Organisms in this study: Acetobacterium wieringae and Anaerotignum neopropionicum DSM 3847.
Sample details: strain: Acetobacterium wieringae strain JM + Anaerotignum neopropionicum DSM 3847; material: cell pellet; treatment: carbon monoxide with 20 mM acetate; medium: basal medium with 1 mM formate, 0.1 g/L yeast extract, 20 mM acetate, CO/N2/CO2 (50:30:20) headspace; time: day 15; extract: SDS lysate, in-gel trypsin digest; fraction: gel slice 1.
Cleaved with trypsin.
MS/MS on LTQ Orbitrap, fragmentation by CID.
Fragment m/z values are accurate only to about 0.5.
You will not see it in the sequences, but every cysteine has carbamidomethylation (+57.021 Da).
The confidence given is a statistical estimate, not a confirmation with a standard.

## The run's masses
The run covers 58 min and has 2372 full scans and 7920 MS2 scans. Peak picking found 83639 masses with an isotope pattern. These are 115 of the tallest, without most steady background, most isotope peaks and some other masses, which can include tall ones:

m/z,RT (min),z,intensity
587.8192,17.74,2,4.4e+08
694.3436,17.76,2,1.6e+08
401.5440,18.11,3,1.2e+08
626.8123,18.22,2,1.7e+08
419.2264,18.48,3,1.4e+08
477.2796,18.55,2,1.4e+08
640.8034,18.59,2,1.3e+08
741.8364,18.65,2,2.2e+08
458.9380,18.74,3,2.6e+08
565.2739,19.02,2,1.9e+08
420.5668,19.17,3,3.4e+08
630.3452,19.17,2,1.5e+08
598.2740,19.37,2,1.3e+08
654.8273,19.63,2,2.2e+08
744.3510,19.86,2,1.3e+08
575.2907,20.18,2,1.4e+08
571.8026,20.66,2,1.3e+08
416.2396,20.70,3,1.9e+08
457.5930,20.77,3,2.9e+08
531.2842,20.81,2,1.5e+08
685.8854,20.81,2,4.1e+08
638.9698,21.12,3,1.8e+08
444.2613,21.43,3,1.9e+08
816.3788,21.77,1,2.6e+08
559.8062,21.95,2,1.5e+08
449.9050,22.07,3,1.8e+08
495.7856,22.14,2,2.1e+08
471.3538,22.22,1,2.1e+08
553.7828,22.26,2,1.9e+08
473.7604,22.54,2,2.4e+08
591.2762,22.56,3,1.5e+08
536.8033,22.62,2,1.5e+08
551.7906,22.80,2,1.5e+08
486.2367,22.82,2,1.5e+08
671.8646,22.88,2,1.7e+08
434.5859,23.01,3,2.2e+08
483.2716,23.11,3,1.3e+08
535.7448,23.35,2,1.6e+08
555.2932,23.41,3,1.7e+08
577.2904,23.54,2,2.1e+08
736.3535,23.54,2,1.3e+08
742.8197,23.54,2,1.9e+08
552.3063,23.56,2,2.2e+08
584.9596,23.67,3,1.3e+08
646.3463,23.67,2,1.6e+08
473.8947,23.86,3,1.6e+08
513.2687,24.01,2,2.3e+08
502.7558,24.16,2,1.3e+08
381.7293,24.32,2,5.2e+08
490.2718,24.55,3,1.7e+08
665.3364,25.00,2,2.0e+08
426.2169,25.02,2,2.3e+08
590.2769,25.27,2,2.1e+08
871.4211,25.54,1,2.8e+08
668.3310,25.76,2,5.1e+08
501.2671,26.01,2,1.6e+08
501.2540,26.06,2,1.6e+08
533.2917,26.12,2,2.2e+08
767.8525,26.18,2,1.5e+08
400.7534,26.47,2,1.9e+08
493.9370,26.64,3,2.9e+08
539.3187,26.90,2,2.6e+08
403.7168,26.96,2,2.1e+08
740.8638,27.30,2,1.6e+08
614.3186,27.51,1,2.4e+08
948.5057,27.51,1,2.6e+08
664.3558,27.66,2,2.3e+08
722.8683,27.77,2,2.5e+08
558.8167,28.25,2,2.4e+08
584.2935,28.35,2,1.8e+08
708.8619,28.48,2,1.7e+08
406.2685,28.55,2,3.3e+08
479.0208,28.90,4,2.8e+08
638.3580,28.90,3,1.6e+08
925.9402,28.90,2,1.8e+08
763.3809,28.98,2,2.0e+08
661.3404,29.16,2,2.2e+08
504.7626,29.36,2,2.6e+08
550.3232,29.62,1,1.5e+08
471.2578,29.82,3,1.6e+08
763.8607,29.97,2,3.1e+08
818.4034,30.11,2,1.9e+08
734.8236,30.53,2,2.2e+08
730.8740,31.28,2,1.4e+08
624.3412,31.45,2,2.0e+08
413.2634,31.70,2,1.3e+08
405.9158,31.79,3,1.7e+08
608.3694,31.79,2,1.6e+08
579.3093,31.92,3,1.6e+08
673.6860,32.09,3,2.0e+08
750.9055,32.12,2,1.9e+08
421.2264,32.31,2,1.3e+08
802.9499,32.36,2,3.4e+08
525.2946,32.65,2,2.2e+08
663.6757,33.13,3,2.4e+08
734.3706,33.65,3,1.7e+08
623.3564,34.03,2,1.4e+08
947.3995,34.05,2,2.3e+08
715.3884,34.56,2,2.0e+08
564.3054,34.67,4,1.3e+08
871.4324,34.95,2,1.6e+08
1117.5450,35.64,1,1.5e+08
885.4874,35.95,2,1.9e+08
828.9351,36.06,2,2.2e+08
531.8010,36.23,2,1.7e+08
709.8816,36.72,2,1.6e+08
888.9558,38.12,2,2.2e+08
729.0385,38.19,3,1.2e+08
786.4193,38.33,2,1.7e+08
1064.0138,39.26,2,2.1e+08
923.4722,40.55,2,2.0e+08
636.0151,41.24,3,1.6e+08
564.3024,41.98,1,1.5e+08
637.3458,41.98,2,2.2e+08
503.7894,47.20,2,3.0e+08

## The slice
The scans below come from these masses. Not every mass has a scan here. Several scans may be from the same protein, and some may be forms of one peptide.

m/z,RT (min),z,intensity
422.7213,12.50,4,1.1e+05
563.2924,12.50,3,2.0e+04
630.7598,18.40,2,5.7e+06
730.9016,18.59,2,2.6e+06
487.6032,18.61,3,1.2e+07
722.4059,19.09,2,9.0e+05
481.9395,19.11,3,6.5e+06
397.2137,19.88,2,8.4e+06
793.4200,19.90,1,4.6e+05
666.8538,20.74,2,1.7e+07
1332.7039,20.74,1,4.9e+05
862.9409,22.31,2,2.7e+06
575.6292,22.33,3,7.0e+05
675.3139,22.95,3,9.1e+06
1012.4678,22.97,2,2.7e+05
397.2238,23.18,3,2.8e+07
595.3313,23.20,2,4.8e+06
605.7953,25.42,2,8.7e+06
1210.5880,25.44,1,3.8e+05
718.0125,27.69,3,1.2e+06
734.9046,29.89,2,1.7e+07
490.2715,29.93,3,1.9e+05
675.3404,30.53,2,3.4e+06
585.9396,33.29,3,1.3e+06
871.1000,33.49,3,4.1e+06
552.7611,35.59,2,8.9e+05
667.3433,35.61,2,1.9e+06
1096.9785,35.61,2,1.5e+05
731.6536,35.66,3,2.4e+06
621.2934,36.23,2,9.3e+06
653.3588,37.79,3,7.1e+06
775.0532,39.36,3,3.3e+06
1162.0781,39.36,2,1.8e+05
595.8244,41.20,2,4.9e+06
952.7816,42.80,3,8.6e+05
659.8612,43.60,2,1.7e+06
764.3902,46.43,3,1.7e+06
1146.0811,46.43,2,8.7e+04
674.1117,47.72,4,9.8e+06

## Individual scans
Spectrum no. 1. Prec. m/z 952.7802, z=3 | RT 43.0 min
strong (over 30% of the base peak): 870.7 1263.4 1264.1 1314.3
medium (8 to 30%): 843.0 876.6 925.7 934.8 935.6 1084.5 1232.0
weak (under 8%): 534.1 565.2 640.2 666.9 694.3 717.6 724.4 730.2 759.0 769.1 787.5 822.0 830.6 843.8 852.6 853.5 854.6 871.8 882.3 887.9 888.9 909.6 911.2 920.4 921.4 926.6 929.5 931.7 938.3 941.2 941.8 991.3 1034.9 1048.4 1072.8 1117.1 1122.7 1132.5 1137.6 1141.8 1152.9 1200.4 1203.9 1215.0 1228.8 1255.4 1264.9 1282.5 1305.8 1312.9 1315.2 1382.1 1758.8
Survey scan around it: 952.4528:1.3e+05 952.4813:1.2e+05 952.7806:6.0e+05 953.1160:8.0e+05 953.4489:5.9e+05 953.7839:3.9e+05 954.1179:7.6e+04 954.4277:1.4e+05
Assignments:
y5 565.2
y17^2+ 934.8
y18^2+ +L 991.3
y19^2+ +D 1048.4
y20^2+ +A 1084.5
y21^2+ +D 1141.8
y22^2+ +F 1215.0
y23^2+ +P 1263.4
y23^3+ 843.0
y24^2+ +T 1314.3
y17-18^2+ 925.7
b21-18^2+ 1137.6
y24^3+ or b8 876.6
Proposed sequence: TQTPFDADLEEM(+15.99)ALGTAQKVEAAM(+15.99)EK 90%
Source protein: Methionine--tRNA ligase (metG, A0A136WIV1, Anaerotignum neopropionicum)

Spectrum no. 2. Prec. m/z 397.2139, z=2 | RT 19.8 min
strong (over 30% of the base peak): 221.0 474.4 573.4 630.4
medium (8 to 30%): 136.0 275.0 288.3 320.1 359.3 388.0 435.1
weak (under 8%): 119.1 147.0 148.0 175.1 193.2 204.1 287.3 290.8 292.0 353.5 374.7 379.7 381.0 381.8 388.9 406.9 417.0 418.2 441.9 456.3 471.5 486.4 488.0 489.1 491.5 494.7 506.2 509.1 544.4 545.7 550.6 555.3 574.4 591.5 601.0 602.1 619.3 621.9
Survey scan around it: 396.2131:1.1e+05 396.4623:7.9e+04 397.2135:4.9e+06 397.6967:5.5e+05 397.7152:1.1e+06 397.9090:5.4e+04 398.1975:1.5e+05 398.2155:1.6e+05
Assignments:
y1 +R 175.1
y2 +I 288.3
y3 +A 359.3
y4 +D 474.4
y5 +V 573.4
y5^2+ 287.3
y6 +G 630.4
b2 +YG 221.0
b3 +V 320.1
b4 +D 435.1
b6 +AI 619.3
a2 193.2
precursor-18^2+ 388.0
y5 isotope 574.4
Proposed sequence: YGVDAIR 90% / YGVDALR 10%
Source protein: Methionine--tRNA ligase (metG, A0A136WIV1, Anaerotignum neopropionicum)

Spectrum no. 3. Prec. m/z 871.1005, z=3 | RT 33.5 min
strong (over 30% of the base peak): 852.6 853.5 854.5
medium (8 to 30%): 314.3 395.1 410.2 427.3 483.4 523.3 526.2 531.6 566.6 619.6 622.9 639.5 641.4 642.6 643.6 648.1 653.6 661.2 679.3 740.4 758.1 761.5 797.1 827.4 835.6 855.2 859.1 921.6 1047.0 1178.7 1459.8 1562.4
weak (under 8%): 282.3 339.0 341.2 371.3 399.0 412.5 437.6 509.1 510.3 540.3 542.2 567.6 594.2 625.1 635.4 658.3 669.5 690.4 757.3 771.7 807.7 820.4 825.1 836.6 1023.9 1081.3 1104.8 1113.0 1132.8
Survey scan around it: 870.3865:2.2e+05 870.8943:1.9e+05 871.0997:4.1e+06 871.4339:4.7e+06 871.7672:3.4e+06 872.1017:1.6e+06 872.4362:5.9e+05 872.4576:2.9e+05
Assignments: nothing assigned
Proposed sequence: none found

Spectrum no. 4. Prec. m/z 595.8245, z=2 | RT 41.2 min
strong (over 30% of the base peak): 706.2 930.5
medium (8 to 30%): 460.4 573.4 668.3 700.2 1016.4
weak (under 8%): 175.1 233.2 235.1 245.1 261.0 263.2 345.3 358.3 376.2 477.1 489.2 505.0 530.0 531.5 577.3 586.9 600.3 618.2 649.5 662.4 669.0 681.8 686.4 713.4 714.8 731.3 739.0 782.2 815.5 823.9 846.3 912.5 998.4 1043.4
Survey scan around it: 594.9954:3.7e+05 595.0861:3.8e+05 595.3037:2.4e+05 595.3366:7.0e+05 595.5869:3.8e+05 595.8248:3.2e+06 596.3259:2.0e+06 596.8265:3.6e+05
Assignments:
y3 +GIR 345.3
y4 +D 460.4
y5 +I 573.4
y6 +I 686.4
y7 +E 815.5
y8 +D 930.5
b2 +FI 261.0
b4 +DE 505.0
b5 +I 618.2
b6 +I 731.3
b7 +D 846.3
b9 +GI 1016.4
y6-18 668.3
a2 233.2
precursor-18^2+ 586.9
Proposed sequence: FIDEIIDGIR 99%
Source protein: NADH oxidase (CLNEO_24000, A0A136WCI4, Anaerotignum neopropionicum)

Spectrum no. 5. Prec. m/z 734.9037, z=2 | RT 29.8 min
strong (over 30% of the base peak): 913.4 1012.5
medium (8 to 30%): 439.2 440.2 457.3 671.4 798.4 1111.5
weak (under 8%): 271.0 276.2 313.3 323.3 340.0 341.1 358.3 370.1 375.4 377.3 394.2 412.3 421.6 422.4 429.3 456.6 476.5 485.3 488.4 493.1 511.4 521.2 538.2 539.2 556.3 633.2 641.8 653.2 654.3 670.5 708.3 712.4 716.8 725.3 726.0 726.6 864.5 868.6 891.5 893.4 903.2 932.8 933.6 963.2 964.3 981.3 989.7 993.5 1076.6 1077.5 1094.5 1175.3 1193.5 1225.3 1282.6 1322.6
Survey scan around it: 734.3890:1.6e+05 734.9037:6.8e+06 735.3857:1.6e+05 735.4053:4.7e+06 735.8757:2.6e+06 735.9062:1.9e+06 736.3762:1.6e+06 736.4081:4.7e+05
Assignments:
y2 +EK 276.2
y3 +V 375.4
y4 +L 488.4
y7 +PNV 798.4
y8 +D 913.4
y9 +V 1012.5
y10 +V 1111.5
y12 +GN 1282.6
y12^2+ 641.8
b7 671.4
b10 +PNV 981.3
b12 +LV 1193.5
b4-17 341.1
b5-18 439.2
b5-17 440.2
b6-18 538.2
b6-17 539.2
b7-17 654.3
b5 or y8^2+ 457.3
Proposed sequence: SVGNVVDPNVLVEK 99%
Source protein: Methionine--tRNA ligase (metG, A0A136WIV1, Anaerotignum neopropionicum)

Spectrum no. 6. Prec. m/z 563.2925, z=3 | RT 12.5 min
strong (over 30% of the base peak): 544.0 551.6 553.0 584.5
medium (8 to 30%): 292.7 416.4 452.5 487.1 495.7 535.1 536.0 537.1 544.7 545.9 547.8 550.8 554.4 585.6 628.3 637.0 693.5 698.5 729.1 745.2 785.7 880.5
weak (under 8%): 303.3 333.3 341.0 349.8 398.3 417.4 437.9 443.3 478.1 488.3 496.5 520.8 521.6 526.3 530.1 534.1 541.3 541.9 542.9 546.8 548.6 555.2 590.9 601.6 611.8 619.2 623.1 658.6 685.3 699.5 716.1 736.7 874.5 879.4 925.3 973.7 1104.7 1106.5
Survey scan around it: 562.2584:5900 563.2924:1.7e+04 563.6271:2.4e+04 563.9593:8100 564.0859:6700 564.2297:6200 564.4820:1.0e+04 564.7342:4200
Assignments:
y3 +AGR 303.3
y4 +L 416.4
y6 +PA 584.5
y7 +N 698.5
y10 +STS 973.7
y12^2+ +AG 551.6
y15^2+ +LHH 745.2
b6 658.6
b9^2+ +GST 452.5
b10^2+ +S 495.7
b11 +N 1104.7
b11^2+ 553.0
b12^2+ +P 601.6
b13^2+ +A 637.0
b14^2+ +L 693.5
b15^2+ +A 729.1
y4-18 398.3
b11-18^2+ 544.0
y4 isotope 417.4
y6 isotope 585.6
y7 isotope 699.5
Proposed sequence: AQLHHAGSTSNPALAGR 99%
Source protein: NADH oxidase (CLNEO_24000, A0A136WCI4, Anaerotignum neopropionicum)

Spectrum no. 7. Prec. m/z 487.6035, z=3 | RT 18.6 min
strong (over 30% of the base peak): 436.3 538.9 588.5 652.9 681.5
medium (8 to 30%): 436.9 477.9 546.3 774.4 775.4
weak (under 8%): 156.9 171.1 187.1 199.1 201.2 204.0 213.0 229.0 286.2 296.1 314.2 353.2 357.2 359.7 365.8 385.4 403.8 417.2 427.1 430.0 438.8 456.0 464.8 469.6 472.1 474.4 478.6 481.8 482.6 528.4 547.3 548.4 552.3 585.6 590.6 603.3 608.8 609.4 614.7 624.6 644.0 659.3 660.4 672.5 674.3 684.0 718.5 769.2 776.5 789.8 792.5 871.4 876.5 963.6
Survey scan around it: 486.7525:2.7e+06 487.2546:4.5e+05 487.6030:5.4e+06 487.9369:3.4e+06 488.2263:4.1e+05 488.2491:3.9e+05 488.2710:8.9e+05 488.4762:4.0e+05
Assignments:
y10 963.6
y11^2+ +I 538.9
y12^2+ +V 588.5
y13^2+ +E 652.9
y14^2+ +G 681.5
b3 +VGE 286.2
b4 +V 385.4
b7 +ISS 672.5
Proposed sequence: VGEVISSAAVEGSKK 99%
Source protein: Methionine--tRNA ligase (metG, A0A136WIV1, Anaerotignum neopropionicum)

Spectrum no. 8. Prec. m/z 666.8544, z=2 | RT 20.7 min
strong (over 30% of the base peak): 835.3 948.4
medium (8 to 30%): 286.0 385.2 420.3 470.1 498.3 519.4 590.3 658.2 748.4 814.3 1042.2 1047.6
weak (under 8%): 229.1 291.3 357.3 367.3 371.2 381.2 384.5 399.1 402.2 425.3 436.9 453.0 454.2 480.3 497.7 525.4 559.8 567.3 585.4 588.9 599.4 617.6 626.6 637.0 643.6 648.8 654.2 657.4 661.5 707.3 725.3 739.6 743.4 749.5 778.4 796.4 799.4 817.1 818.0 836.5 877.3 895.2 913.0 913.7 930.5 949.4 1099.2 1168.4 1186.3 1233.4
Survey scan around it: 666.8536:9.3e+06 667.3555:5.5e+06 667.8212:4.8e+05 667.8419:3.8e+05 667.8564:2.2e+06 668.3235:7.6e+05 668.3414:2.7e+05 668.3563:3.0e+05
Compared with scan 7, the neutral mass is about 128.09 Da lighter. The peaks in common include scan 7's b3 and b4. Shifted by that mass, divided by the ion's charge: that scan's y10 to 835.3 (y9 here), y14^2+ to 617.6 (y13^2+ here).
Assignments:
y3 +GSK 291.3
y4 +E 420.3
y5 +V 519.4
y6 +A 590.3
y7 +A 661.5
y8 +S 748.4
y9 +S 835.3
y10 +I 948.4
y11 +V 1047.6
y13^2+ +GE 617.6
b3 +VGE 286.0
b4 +V 385.2
b5 +I 498.3
b6 +S 585.4
b8 +SA 743.4
b9 +A 814.3
b10 +V 913.7
y4-18 402.2
b5-18 480.3
b6-18 567.3
b7-18 654.2
b8-18 725.3
b9-18 796.4
a4 357.3
y8 isotope 749.5
y9 isotope 836.5
y10 isotope 949.4
Proposed sequence: VGEVISSAAVEGSK 99%
Source protein: Methionine--tRNA ligase (metG, A0A136WIV1, Anaerotignum neopropionicum)

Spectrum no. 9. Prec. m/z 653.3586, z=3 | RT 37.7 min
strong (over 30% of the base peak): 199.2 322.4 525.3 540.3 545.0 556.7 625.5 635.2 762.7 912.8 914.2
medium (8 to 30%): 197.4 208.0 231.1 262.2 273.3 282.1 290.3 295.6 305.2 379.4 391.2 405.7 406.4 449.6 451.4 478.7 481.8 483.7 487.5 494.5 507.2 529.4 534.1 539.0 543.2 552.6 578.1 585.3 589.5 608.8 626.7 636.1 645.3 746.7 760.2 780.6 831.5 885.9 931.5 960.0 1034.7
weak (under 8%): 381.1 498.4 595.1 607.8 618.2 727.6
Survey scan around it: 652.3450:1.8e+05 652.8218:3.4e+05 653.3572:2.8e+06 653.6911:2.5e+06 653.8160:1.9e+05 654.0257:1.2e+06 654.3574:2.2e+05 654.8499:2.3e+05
Assignments: nothing assigned
Proposed sequence: no reliable match

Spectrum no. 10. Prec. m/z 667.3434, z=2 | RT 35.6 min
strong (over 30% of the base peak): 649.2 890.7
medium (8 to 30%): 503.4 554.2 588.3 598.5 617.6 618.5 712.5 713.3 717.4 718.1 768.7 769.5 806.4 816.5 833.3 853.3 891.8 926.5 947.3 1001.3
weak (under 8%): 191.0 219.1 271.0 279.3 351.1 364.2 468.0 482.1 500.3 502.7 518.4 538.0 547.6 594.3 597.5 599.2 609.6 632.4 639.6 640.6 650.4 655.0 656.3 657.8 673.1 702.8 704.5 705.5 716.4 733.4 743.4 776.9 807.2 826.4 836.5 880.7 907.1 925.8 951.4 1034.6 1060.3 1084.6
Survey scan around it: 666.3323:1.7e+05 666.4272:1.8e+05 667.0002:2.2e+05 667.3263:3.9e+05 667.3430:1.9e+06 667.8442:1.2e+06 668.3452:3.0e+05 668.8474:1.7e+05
Assignments:
y5 503.4
y6 +D 618.5
y7 +V 717.4
y8 +V 816.5
y9 +M 947.3
y11^2+ +DL 588.3
b5 518.4
b7 +VV 716.4
b10 +DGL 1001.3
b5-18 500.3
b11-18 1084.6
Proposed sequence: TGDLMVVDGLTGR 99%
Source protein: Phosphoenolpyruvate-protein phosphotransferase (ptsI, A0A1F2PG68, Acetobacterium wieringae)

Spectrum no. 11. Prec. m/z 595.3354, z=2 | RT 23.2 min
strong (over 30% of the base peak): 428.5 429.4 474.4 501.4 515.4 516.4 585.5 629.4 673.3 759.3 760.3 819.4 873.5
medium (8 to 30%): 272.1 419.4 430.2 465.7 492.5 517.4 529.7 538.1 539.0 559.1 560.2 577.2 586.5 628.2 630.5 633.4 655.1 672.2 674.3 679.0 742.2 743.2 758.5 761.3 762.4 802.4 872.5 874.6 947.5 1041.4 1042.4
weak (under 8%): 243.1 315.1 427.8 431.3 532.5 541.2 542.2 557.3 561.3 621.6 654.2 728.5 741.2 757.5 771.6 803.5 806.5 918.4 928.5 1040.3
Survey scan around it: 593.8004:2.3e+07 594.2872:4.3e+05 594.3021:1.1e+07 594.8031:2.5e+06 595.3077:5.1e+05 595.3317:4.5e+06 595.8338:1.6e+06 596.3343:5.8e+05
Assignments:
y2 +PR 272.1
y3 +F 419.4
y4 +L 532.5
y5 +T 633.4
y7 +GE 819.4
y8 +K 947.5
y8^2+ 474.4
y9^2+ +E 539.0
b2 +IE 243.1
b4 +KG 428.5
b5 +E 557.3
b7 +TL 771.6
b8 +F 918.4
y7-17 802.4
y7-17 isotope 803.5
Proposed sequence: IEKGETLFPR 99%
Source protein: Methionine--tRNA ligase (metG, A0A136WIV1, Anaerotignum neopropionicum)

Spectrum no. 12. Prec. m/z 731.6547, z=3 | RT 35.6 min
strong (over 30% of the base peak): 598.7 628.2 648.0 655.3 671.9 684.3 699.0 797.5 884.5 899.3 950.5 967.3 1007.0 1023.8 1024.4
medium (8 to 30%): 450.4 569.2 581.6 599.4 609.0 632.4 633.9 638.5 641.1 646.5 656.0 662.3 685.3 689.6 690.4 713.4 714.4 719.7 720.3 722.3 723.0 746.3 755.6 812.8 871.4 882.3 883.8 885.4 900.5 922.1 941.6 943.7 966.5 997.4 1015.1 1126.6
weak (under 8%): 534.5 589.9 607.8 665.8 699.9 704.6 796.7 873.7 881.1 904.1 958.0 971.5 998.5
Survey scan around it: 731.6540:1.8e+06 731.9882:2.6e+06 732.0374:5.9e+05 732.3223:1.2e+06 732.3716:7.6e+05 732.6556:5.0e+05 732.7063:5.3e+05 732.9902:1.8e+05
Assignments:
y4 569.2
y5 +D 684.3
y6 +I 797.5
y7 +S 884.5
y8 +I 997.4
y9 +E 1126.6
y10^2+ +A 599.4
y11^2+ +P 648.0
b7 899.3
b7^2+ 450.4
b9^2+ +PA 534.5
b10^2+ +E 598.7
b11^2+ +I 655.3
b12^2+ +S 699.0
b13^2+ +I 755.6
b14^2+ +D 812.8
b17^2+ +DFC 1023.8
b7-17 882.3
b10-18^2+ 589.9
b17-18^2+ 1015.1
a7 871.4
y5 isotope 685.3
y7 isotope 885.4
y8 isotope 998.5
Proposed sequence: QHDEPEYPAEISIDDFCK 99%
Source protein: Methionine--tRNA ligase (metG, A0A136WIV1, Anaerotignum neopropionicum)

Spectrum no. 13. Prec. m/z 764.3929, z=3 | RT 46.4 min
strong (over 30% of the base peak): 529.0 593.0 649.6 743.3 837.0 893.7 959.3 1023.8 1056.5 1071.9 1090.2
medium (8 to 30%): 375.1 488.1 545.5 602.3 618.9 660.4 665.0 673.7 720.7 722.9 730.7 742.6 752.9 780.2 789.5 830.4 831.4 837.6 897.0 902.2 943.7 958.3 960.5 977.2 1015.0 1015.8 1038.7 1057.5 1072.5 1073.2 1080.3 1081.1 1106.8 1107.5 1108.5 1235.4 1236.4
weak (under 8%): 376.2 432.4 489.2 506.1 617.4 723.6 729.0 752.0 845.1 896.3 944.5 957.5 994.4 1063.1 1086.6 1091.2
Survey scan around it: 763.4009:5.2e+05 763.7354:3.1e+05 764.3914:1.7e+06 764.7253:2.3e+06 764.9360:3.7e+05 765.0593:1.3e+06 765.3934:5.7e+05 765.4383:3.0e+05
Assignments:
y4 432.4
y5 +L 545.5
y6 +D 660.4
y7 +E 789.5
y10 +PGL 1056.5
y10^2+ 529.0
y11^2+ +K 593.0
y12^2+ +L 649.6
y13^2+ +F 722.9
y14^2+ +N 780.2
y15^2+ +N 837.0
y16^2+ +I 893.7
y18^2+ +EM 1023.8
y19^3+ +N 720.7
b3 +MNE 375.1
b4 +M 506.1
b8 994.4
b9 +L 1107.5
b10 +K 1235.4
b13^2+ +PGL 752.0
b18^2+ 1015.8
b4-18 488.1
y9 or y17^2+ 959.3
b3 isotope 376.2
y10 isotope 1057.5
b9 isotope 1108.5
b10 isotope 1236.4
Proposed sequence: MNEMINNFLKPGLEDLAVSR 99%
Source protein: Methionine--tRNA ligase (metG, A0A136WIV1, Anaerotignum neopropionicum)

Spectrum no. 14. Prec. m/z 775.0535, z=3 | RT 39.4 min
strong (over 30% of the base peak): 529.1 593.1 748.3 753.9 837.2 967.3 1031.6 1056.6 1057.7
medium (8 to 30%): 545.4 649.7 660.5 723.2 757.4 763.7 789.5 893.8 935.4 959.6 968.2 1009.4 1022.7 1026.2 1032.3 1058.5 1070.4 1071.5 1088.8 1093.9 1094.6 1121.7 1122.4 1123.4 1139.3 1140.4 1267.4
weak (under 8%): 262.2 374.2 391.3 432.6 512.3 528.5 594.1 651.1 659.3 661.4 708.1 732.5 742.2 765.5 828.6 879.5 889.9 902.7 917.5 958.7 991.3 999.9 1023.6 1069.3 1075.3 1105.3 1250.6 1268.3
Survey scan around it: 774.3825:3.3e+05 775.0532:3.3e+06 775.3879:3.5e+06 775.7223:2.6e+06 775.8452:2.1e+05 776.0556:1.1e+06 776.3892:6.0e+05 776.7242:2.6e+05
Against scan 13, this peptide measures about 31.98 Da heavier. Shared peaks include scan 13's y7, y10, y10^2+, y11^2+, y12^2+, y13^2+, y15^2+ and y16^2+. Shifted by that mass: that scan's b9 to 1139.3.
Assignments:
y5 545.4
y6 +D 660.5
y7 +E 789.5
y8 +L 902.7
y9 +G 959.6
y10 +P 1056.6
y10^2+ 529.1
y11^2+ +K 593.1
y12^2+ +L 649.7
y13^2+ +F 723.2
y15^2+ +NN 837.2
y16^2+ +I 893.8
y17^2+ +M(+15.99) 967.3
y19^2+ +NE 1088.8
b3 +M(+15.99)NE 391.3
b5 +M(+15.99)I 651.1
b6 +N 765.5
b7 +N 879.5
b9 +FL 1139.3
b15^2+ 889.9
b19^2+ 1075.3
b3-17 374.2
b6-17 748.3
b8-17 1009.4
b9-18 1121.7
b9-17 1122.4
b10-17 1250.6
b18-18^2+ or y18-18^2+ 1022.7
y18^2+ or b18^2+ 1031.6
y6 isotope 661.4
y10 isotope 1057.7
b9-17 isotope 1123.4
b9 isotope 1140.4
Proposed sequence: M(+15.99)NEM(+15.99)INNFLKPGLEDLAVSR 99%
Source protein: Methionine--tRNA ligase (metG, A0A136WIV1, Anaerotignum neopropionicum)

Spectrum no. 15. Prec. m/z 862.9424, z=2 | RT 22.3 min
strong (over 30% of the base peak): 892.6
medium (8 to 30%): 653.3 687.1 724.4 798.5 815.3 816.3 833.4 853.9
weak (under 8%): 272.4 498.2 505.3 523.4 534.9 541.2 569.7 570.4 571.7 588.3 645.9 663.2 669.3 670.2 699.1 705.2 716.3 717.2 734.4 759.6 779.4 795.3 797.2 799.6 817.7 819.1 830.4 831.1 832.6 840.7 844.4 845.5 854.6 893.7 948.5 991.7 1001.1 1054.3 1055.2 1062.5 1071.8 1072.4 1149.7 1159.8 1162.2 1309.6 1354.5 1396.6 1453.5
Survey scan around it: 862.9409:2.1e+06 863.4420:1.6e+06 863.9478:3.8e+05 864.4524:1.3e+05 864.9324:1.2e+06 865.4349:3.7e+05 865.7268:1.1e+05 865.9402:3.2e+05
Assignments:
y7 653.3
y8 +A 724.4
y10 +PA 892.6
y11 +V 991.7
y12 +A 1062.5
y13 +S 1149.7
y15 +SC 1396.6
y15^2+ 699.1
b8 833.4
b11 +PAA 1072.4
b16 1453.5
b7-17 717.2
b8-18 815.3
b11-18 1054.3
precursor-18^2+ 853.9
y10 isotope 893.7
b11-18 isotope 1055.2
Proposed sequence: QSISCSAVPAAPGGAVPR 99%
Source protein: NADH oxidase (CLNEO_24000, A0A136WCI4, Anaerotignum neopropionicum)

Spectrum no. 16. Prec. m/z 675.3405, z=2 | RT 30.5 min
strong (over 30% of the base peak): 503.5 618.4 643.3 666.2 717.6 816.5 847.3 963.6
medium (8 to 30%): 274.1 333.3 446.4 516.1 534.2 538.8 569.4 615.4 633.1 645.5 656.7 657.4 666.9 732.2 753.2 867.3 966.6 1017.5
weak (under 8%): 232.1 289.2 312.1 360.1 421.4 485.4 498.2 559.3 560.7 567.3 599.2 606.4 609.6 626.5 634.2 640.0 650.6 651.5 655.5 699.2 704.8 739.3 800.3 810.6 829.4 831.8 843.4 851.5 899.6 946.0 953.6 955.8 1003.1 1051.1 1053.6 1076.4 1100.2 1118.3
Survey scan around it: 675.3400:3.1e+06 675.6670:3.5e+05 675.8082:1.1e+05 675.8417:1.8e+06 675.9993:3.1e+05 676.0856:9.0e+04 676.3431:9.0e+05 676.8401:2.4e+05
Compared with scan 10, this peptide measures about 15.99 Da heavier. Recurring here: scan 10's y5, y6, y7 and y8. Moved by the same mass: that scan's b5 to 534.2, b7 to 732.2, b10 to 1017.5, y9 to 963.6.
Assignments:
y2 +GR 232.1
y3 +T 333.3
y4 +L 446.4
y5 +G 503.5
y6 +D 618.4
y7 +V 717.6
y8 +V 816.5
y9 +M(+15.99) 963.6
y10^2+ +L 538.8
b3 +TGD 274.1
b5 +LM(+15.99) 534.2
b7 +VV 732.2
b8 +D 847.3
b10 +GL 1017.5
y5-18 485.4
b5-18 516.1
b6-18 615.4
b8-18 829.4
precursor-18^2+ 666.2
Proposed sequence: TGDLM(+15.99)VVDGLTGR 99%
Source protein: Phosphoenolpyruvate-protein phosphotransferase (ptsI, A0A1F2PG68, Acetobacterium wieringae)

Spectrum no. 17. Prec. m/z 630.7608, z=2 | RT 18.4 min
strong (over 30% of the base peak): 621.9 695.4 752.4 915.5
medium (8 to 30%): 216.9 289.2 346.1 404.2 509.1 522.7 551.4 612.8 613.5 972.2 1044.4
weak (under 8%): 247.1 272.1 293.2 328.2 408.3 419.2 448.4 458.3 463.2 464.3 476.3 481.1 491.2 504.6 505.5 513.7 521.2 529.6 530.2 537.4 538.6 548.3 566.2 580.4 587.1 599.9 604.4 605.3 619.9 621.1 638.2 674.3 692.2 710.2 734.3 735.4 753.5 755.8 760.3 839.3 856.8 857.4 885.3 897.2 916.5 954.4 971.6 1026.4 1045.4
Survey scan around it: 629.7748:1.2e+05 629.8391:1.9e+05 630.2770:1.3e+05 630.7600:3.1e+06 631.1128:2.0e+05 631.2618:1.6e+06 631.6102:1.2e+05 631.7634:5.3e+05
Assignments:
y2 +NR 289.2
y3 +D 404.2
y4 +F 551.4
y6 +GS 695.4
y7 +G 752.4
y8 +Y 915.5
y8^2+ 458.3
y9 +E 1044.4
y9^2+ 522.7
b2 +TD 216.9
b3 +E 346.1
b4 +Y 509.1
b5 +G 566.2
b7 +GS 710.2
b8 +F 857.4
y2-17 272.1
y7-18 734.3
y9-18 1026.4
b3-18 328.2
b4-18 491.2
b5-18 548.3
b7-18 692.2
b8-18 839.3
b9-18 954.4
precursor-18^2+ 621.9
y7 isotope 753.5
y8 isotope 916.5
y9 isotope 1045.4
Proposed sequence: TDEYGGSFDNR 99%
Source protein: NADH oxidase (CLNEO_24000, A0A136WCI4, Anaerotignum neopropionicum)

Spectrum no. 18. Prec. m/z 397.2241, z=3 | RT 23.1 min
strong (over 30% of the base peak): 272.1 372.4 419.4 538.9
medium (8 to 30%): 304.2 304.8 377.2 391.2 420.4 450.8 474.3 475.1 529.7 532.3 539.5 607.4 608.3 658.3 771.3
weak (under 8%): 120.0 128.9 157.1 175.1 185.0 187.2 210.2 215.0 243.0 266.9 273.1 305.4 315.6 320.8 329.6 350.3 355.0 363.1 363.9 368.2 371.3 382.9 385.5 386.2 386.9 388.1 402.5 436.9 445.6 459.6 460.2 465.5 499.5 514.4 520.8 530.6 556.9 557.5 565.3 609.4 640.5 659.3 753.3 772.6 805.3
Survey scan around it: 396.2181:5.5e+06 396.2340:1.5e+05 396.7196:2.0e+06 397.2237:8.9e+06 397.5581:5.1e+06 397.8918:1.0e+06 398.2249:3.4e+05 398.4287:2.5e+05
Same neutral mass as scan 11, in a different charge state and at about the same time. The peaks in common include that scan's b7, y2, y3, y4, y8^2+ and y9^2+.
Assignments:
y1 +R 175.1
y2 +P 272.1
y3 +F 419.4
y4 +L 532.3
y8^2+ 474.3
y9^2+ +E 538.9
b6 658.3
b7 +L 771.3
b7^2+ 386.2
y1-18 157.1
y9-18^2+ 529.7
b7-18^2+ 377.2
b8-18^2+ 450.8
precursor-18^3+ 391.2
imm F 120.0
y3 isotope 420.4
b6 isotope 659.3
Proposed sequence: IEKGETLFPR 99%
Source protein: Methionine--tRNA ligase (metG, A0A136WIV1, Anaerotignum neopropionicum)

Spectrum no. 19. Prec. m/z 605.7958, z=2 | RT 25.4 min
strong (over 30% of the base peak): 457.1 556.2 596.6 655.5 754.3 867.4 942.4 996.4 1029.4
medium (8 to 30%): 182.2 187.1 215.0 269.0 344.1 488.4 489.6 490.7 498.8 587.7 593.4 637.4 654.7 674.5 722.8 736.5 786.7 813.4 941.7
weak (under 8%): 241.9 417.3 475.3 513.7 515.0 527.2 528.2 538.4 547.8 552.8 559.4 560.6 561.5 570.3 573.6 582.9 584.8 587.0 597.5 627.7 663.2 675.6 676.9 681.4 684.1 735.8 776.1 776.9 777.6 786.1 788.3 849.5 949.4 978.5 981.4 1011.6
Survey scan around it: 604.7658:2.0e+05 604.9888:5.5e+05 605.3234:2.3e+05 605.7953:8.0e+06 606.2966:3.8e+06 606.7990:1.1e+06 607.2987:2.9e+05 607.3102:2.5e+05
Assignments:
y1 +Y 182.2
y2 +S 269.0
y4 +EE 527.2
y5 +K 655.5
y6 +V 754.3
y7 +L 867.4
y8 +E 996.4
y8^2+ 498.8
b2 +DV 215.0
b3 +E 344.1
b4 +L 457.1
b5 +V 556.2
b7 +KE 813.4
b8 +E 942.4
b9 +S 1029.4
y7-18 849.5
y8-18 978.5
a2 187.1
precursor-18^2+ 596.6
Proposed sequence: DVELVKEESY 99%
Source protein: Methionine--tRNA ligase (metG, A0A136WIV1, Anaerotignum neopropionicum)

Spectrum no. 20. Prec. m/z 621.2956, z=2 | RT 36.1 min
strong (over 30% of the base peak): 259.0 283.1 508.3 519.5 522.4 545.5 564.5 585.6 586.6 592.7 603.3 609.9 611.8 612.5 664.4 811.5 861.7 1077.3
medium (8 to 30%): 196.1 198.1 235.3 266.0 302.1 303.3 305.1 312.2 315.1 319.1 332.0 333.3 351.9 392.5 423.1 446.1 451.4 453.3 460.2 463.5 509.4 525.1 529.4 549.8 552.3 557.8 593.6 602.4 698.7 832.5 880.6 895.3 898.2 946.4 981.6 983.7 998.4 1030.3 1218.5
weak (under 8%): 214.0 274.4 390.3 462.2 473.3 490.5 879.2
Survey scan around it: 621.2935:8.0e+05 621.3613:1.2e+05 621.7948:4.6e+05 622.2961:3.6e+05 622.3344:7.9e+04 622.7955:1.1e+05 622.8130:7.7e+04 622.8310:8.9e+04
Assignments: nothing assigned
Proposed sequence: not identified

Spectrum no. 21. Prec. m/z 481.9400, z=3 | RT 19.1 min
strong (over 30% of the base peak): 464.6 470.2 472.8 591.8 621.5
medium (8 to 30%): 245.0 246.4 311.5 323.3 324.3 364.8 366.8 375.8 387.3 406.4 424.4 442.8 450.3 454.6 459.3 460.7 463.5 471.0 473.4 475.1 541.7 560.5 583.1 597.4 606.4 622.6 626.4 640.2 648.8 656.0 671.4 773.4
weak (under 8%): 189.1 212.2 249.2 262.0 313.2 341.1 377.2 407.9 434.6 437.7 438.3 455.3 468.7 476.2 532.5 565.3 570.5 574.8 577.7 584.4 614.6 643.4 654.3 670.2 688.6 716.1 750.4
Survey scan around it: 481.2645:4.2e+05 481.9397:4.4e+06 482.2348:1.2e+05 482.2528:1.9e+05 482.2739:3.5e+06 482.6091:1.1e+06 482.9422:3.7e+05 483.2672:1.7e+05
Assignments:
y2 +AR 246.4
y4 +NV 459.3
y5 +T 560.5
y11^2+ 591.8
y12^2+ +N 648.8
b2 +FN 262.0
b6 643.4
b8^2+ +IQ 442.8
Proposed sequence: FNGKPVIQTNVAR 90%
Source protein: Fructose-specific PTS transporter subunit EIIC (LNN31_01690, A0ABY6HIB0, Acetobacterium wieringae)

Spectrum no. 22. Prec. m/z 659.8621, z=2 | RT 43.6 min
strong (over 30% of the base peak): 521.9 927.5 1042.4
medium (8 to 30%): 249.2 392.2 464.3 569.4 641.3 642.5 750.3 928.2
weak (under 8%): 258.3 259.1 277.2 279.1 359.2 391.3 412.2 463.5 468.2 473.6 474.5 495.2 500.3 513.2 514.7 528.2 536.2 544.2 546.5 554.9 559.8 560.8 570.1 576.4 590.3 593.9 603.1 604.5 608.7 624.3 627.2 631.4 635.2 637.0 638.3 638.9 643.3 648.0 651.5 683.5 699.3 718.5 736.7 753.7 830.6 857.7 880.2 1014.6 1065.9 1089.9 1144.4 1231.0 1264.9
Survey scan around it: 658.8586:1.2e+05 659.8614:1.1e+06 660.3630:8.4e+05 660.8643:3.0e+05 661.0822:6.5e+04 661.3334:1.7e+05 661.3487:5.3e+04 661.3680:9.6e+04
Assignments:
y5 569.4
y6 +N 683.5
y8 +PF 927.5
y8^2+ 464.3
y9 +D 1042.4
y9^2+ 521.9
b2 +LY 277.2
b3 +D 392.2
b6 +PFN 750.3
a2 249.2
Proposed sequence: LYDPFNPAILR 99%
Source protein: Phosphoenolpyruvate-protein phosphotransferase (ptsI, A0A1F2PG68, Acetobacterium wieringae)

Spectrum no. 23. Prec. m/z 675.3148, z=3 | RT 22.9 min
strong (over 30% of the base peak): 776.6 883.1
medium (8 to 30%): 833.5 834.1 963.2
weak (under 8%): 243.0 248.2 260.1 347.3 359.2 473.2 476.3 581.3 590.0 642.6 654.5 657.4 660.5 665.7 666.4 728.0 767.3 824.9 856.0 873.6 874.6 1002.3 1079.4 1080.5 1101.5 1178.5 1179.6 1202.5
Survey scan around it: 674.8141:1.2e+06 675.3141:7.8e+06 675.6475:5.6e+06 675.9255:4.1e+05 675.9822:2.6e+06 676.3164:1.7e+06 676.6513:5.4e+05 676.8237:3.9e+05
Assignments:
y12^2+ 728.0
y13^2+ +P 776.6
y14^2+ +N 833.5
y15^2+ +V 883.1
y16^2+ +C 963.2
b2 +VC 260.1
b4 +VN 473.2
Proposed sequence: VCVNPGNEELESYEKEK 90%
Source protein: Phosphoenolpyruvate-protein phosphotransferase (ptsI, A0A1F2PG68, Acetobacterium wieringae)

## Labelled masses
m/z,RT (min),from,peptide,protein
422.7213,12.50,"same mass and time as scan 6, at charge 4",AQLHHAGSTSNPALAGR,NADH oxidase (A0A136WCI4)
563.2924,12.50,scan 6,AQLHHAGSTSNPALAGR,NADH oxidase (A0A136WCI4)
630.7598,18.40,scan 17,TDEYGGSFDNR,NADH oxidase (A0A136WCI4)
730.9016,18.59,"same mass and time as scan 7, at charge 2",VGEVISSAAVEGSKK,metG
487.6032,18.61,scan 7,VGEVISSAAVEGSKK,metG
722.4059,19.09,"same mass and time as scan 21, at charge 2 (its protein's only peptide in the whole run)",FNGKPVIQTNVAR,Fructose-specific PTS transporter subunit EIIC (A0ABY6HIB0) (rests on one peptide)
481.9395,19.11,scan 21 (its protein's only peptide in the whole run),FNGKPVIQTNVAR,Fructose-specific PTS transporter subunit EIIC (A0ABY6HIB0) (rests on one peptide)
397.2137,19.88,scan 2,YGVDAIR,metG
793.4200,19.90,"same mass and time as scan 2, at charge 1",YGVDAIR,metG
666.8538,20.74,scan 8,VGEVISSAAVEGSK,metG
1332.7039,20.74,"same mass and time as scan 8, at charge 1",VGEVISSAAVEGSK,metG
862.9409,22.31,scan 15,QSISCSAVPAAPGGAVPR,NADH oxidase (A0A136WCI4)
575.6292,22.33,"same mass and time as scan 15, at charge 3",QSISCSAVPAAPGGAVPR,NADH oxidase (A0A136WCI4)
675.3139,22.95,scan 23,VCVNPGNEELESYEKEK,ptsI
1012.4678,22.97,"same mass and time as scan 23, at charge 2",VCVNPGNEELESYEKEK,ptsI
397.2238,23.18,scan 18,IEKGETLFPR,metG
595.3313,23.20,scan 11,IEKGETLFPR,metG
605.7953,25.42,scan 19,DVELVKEESY,metG
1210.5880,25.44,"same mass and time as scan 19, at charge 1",DVELVKEESY,metG
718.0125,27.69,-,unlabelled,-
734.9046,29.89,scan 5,SVGNVVDPNVLVEK,metG
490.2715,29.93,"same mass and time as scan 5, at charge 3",SVGNVVDPNVLVEK,metG
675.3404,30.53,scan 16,TGDLM(+15.99)VVDGLTGR,ptsI
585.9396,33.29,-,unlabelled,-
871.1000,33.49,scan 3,unlabelled,-
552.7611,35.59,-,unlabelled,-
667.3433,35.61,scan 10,TGDLMVVDGLTGR,ptsI
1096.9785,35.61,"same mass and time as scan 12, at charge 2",QHDEPEYPAEISIDDFCK,metG
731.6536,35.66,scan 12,QHDEPEYPAEISIDDFCK,metG
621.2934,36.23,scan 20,unlabelled,-
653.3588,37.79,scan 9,unlabelled,-
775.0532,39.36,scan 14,M(+15.99)NEM(+15.99)INNFLKPGLEDLAVSR,metG
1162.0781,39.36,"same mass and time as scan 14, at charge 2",M(+15.99)NEM(+15.99)INNFLKPGLEDLAVSR,metG
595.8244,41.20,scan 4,FIDEIIDGIR,NADH oxidase (A0A136WCI4)
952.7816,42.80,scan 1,TQTPFDADLEEM(+15.99)ALGTAQKVEAAM(+15.99)EK,metG
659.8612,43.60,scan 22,LYDPFNPAILR,ptsI
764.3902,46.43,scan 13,MNEMINNFLKPGLEDLAVSR,metG
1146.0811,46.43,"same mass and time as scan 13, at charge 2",MNEMINNFLKPGLEDLAVSR,metG
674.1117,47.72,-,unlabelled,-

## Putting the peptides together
- Scans 1, 2, 5, 7, 8, 11, 12, 13, 14, 18 and 19: 9 peptides of Methionine--tRNA ligase (metG, A0A136WIV1, Anaerotignum neopropionicum). These scans cover residues 151-160, 188-207, 302-322, 378-403, 499-508, 548-565 and 570-584 of its 664 residues.
- Scans 4, 6, 15 and 17: 4 peptides of NADH oxidase (CLNEO_24000, A0A136WCI4, Anaerotignum neopropionicum). These scans cover residues 104-138, 189-199 and 202-211 of its 652 residues.
- Scans 10, 16, 22 and 23: 3 peptides of Phosphoenolpyruvate-protein phosphotransferase (ptsI, A0A1F2PG68, Acetobacterium wieringae). These scans cover residues 214-243 and 473-483 of its 577 residues.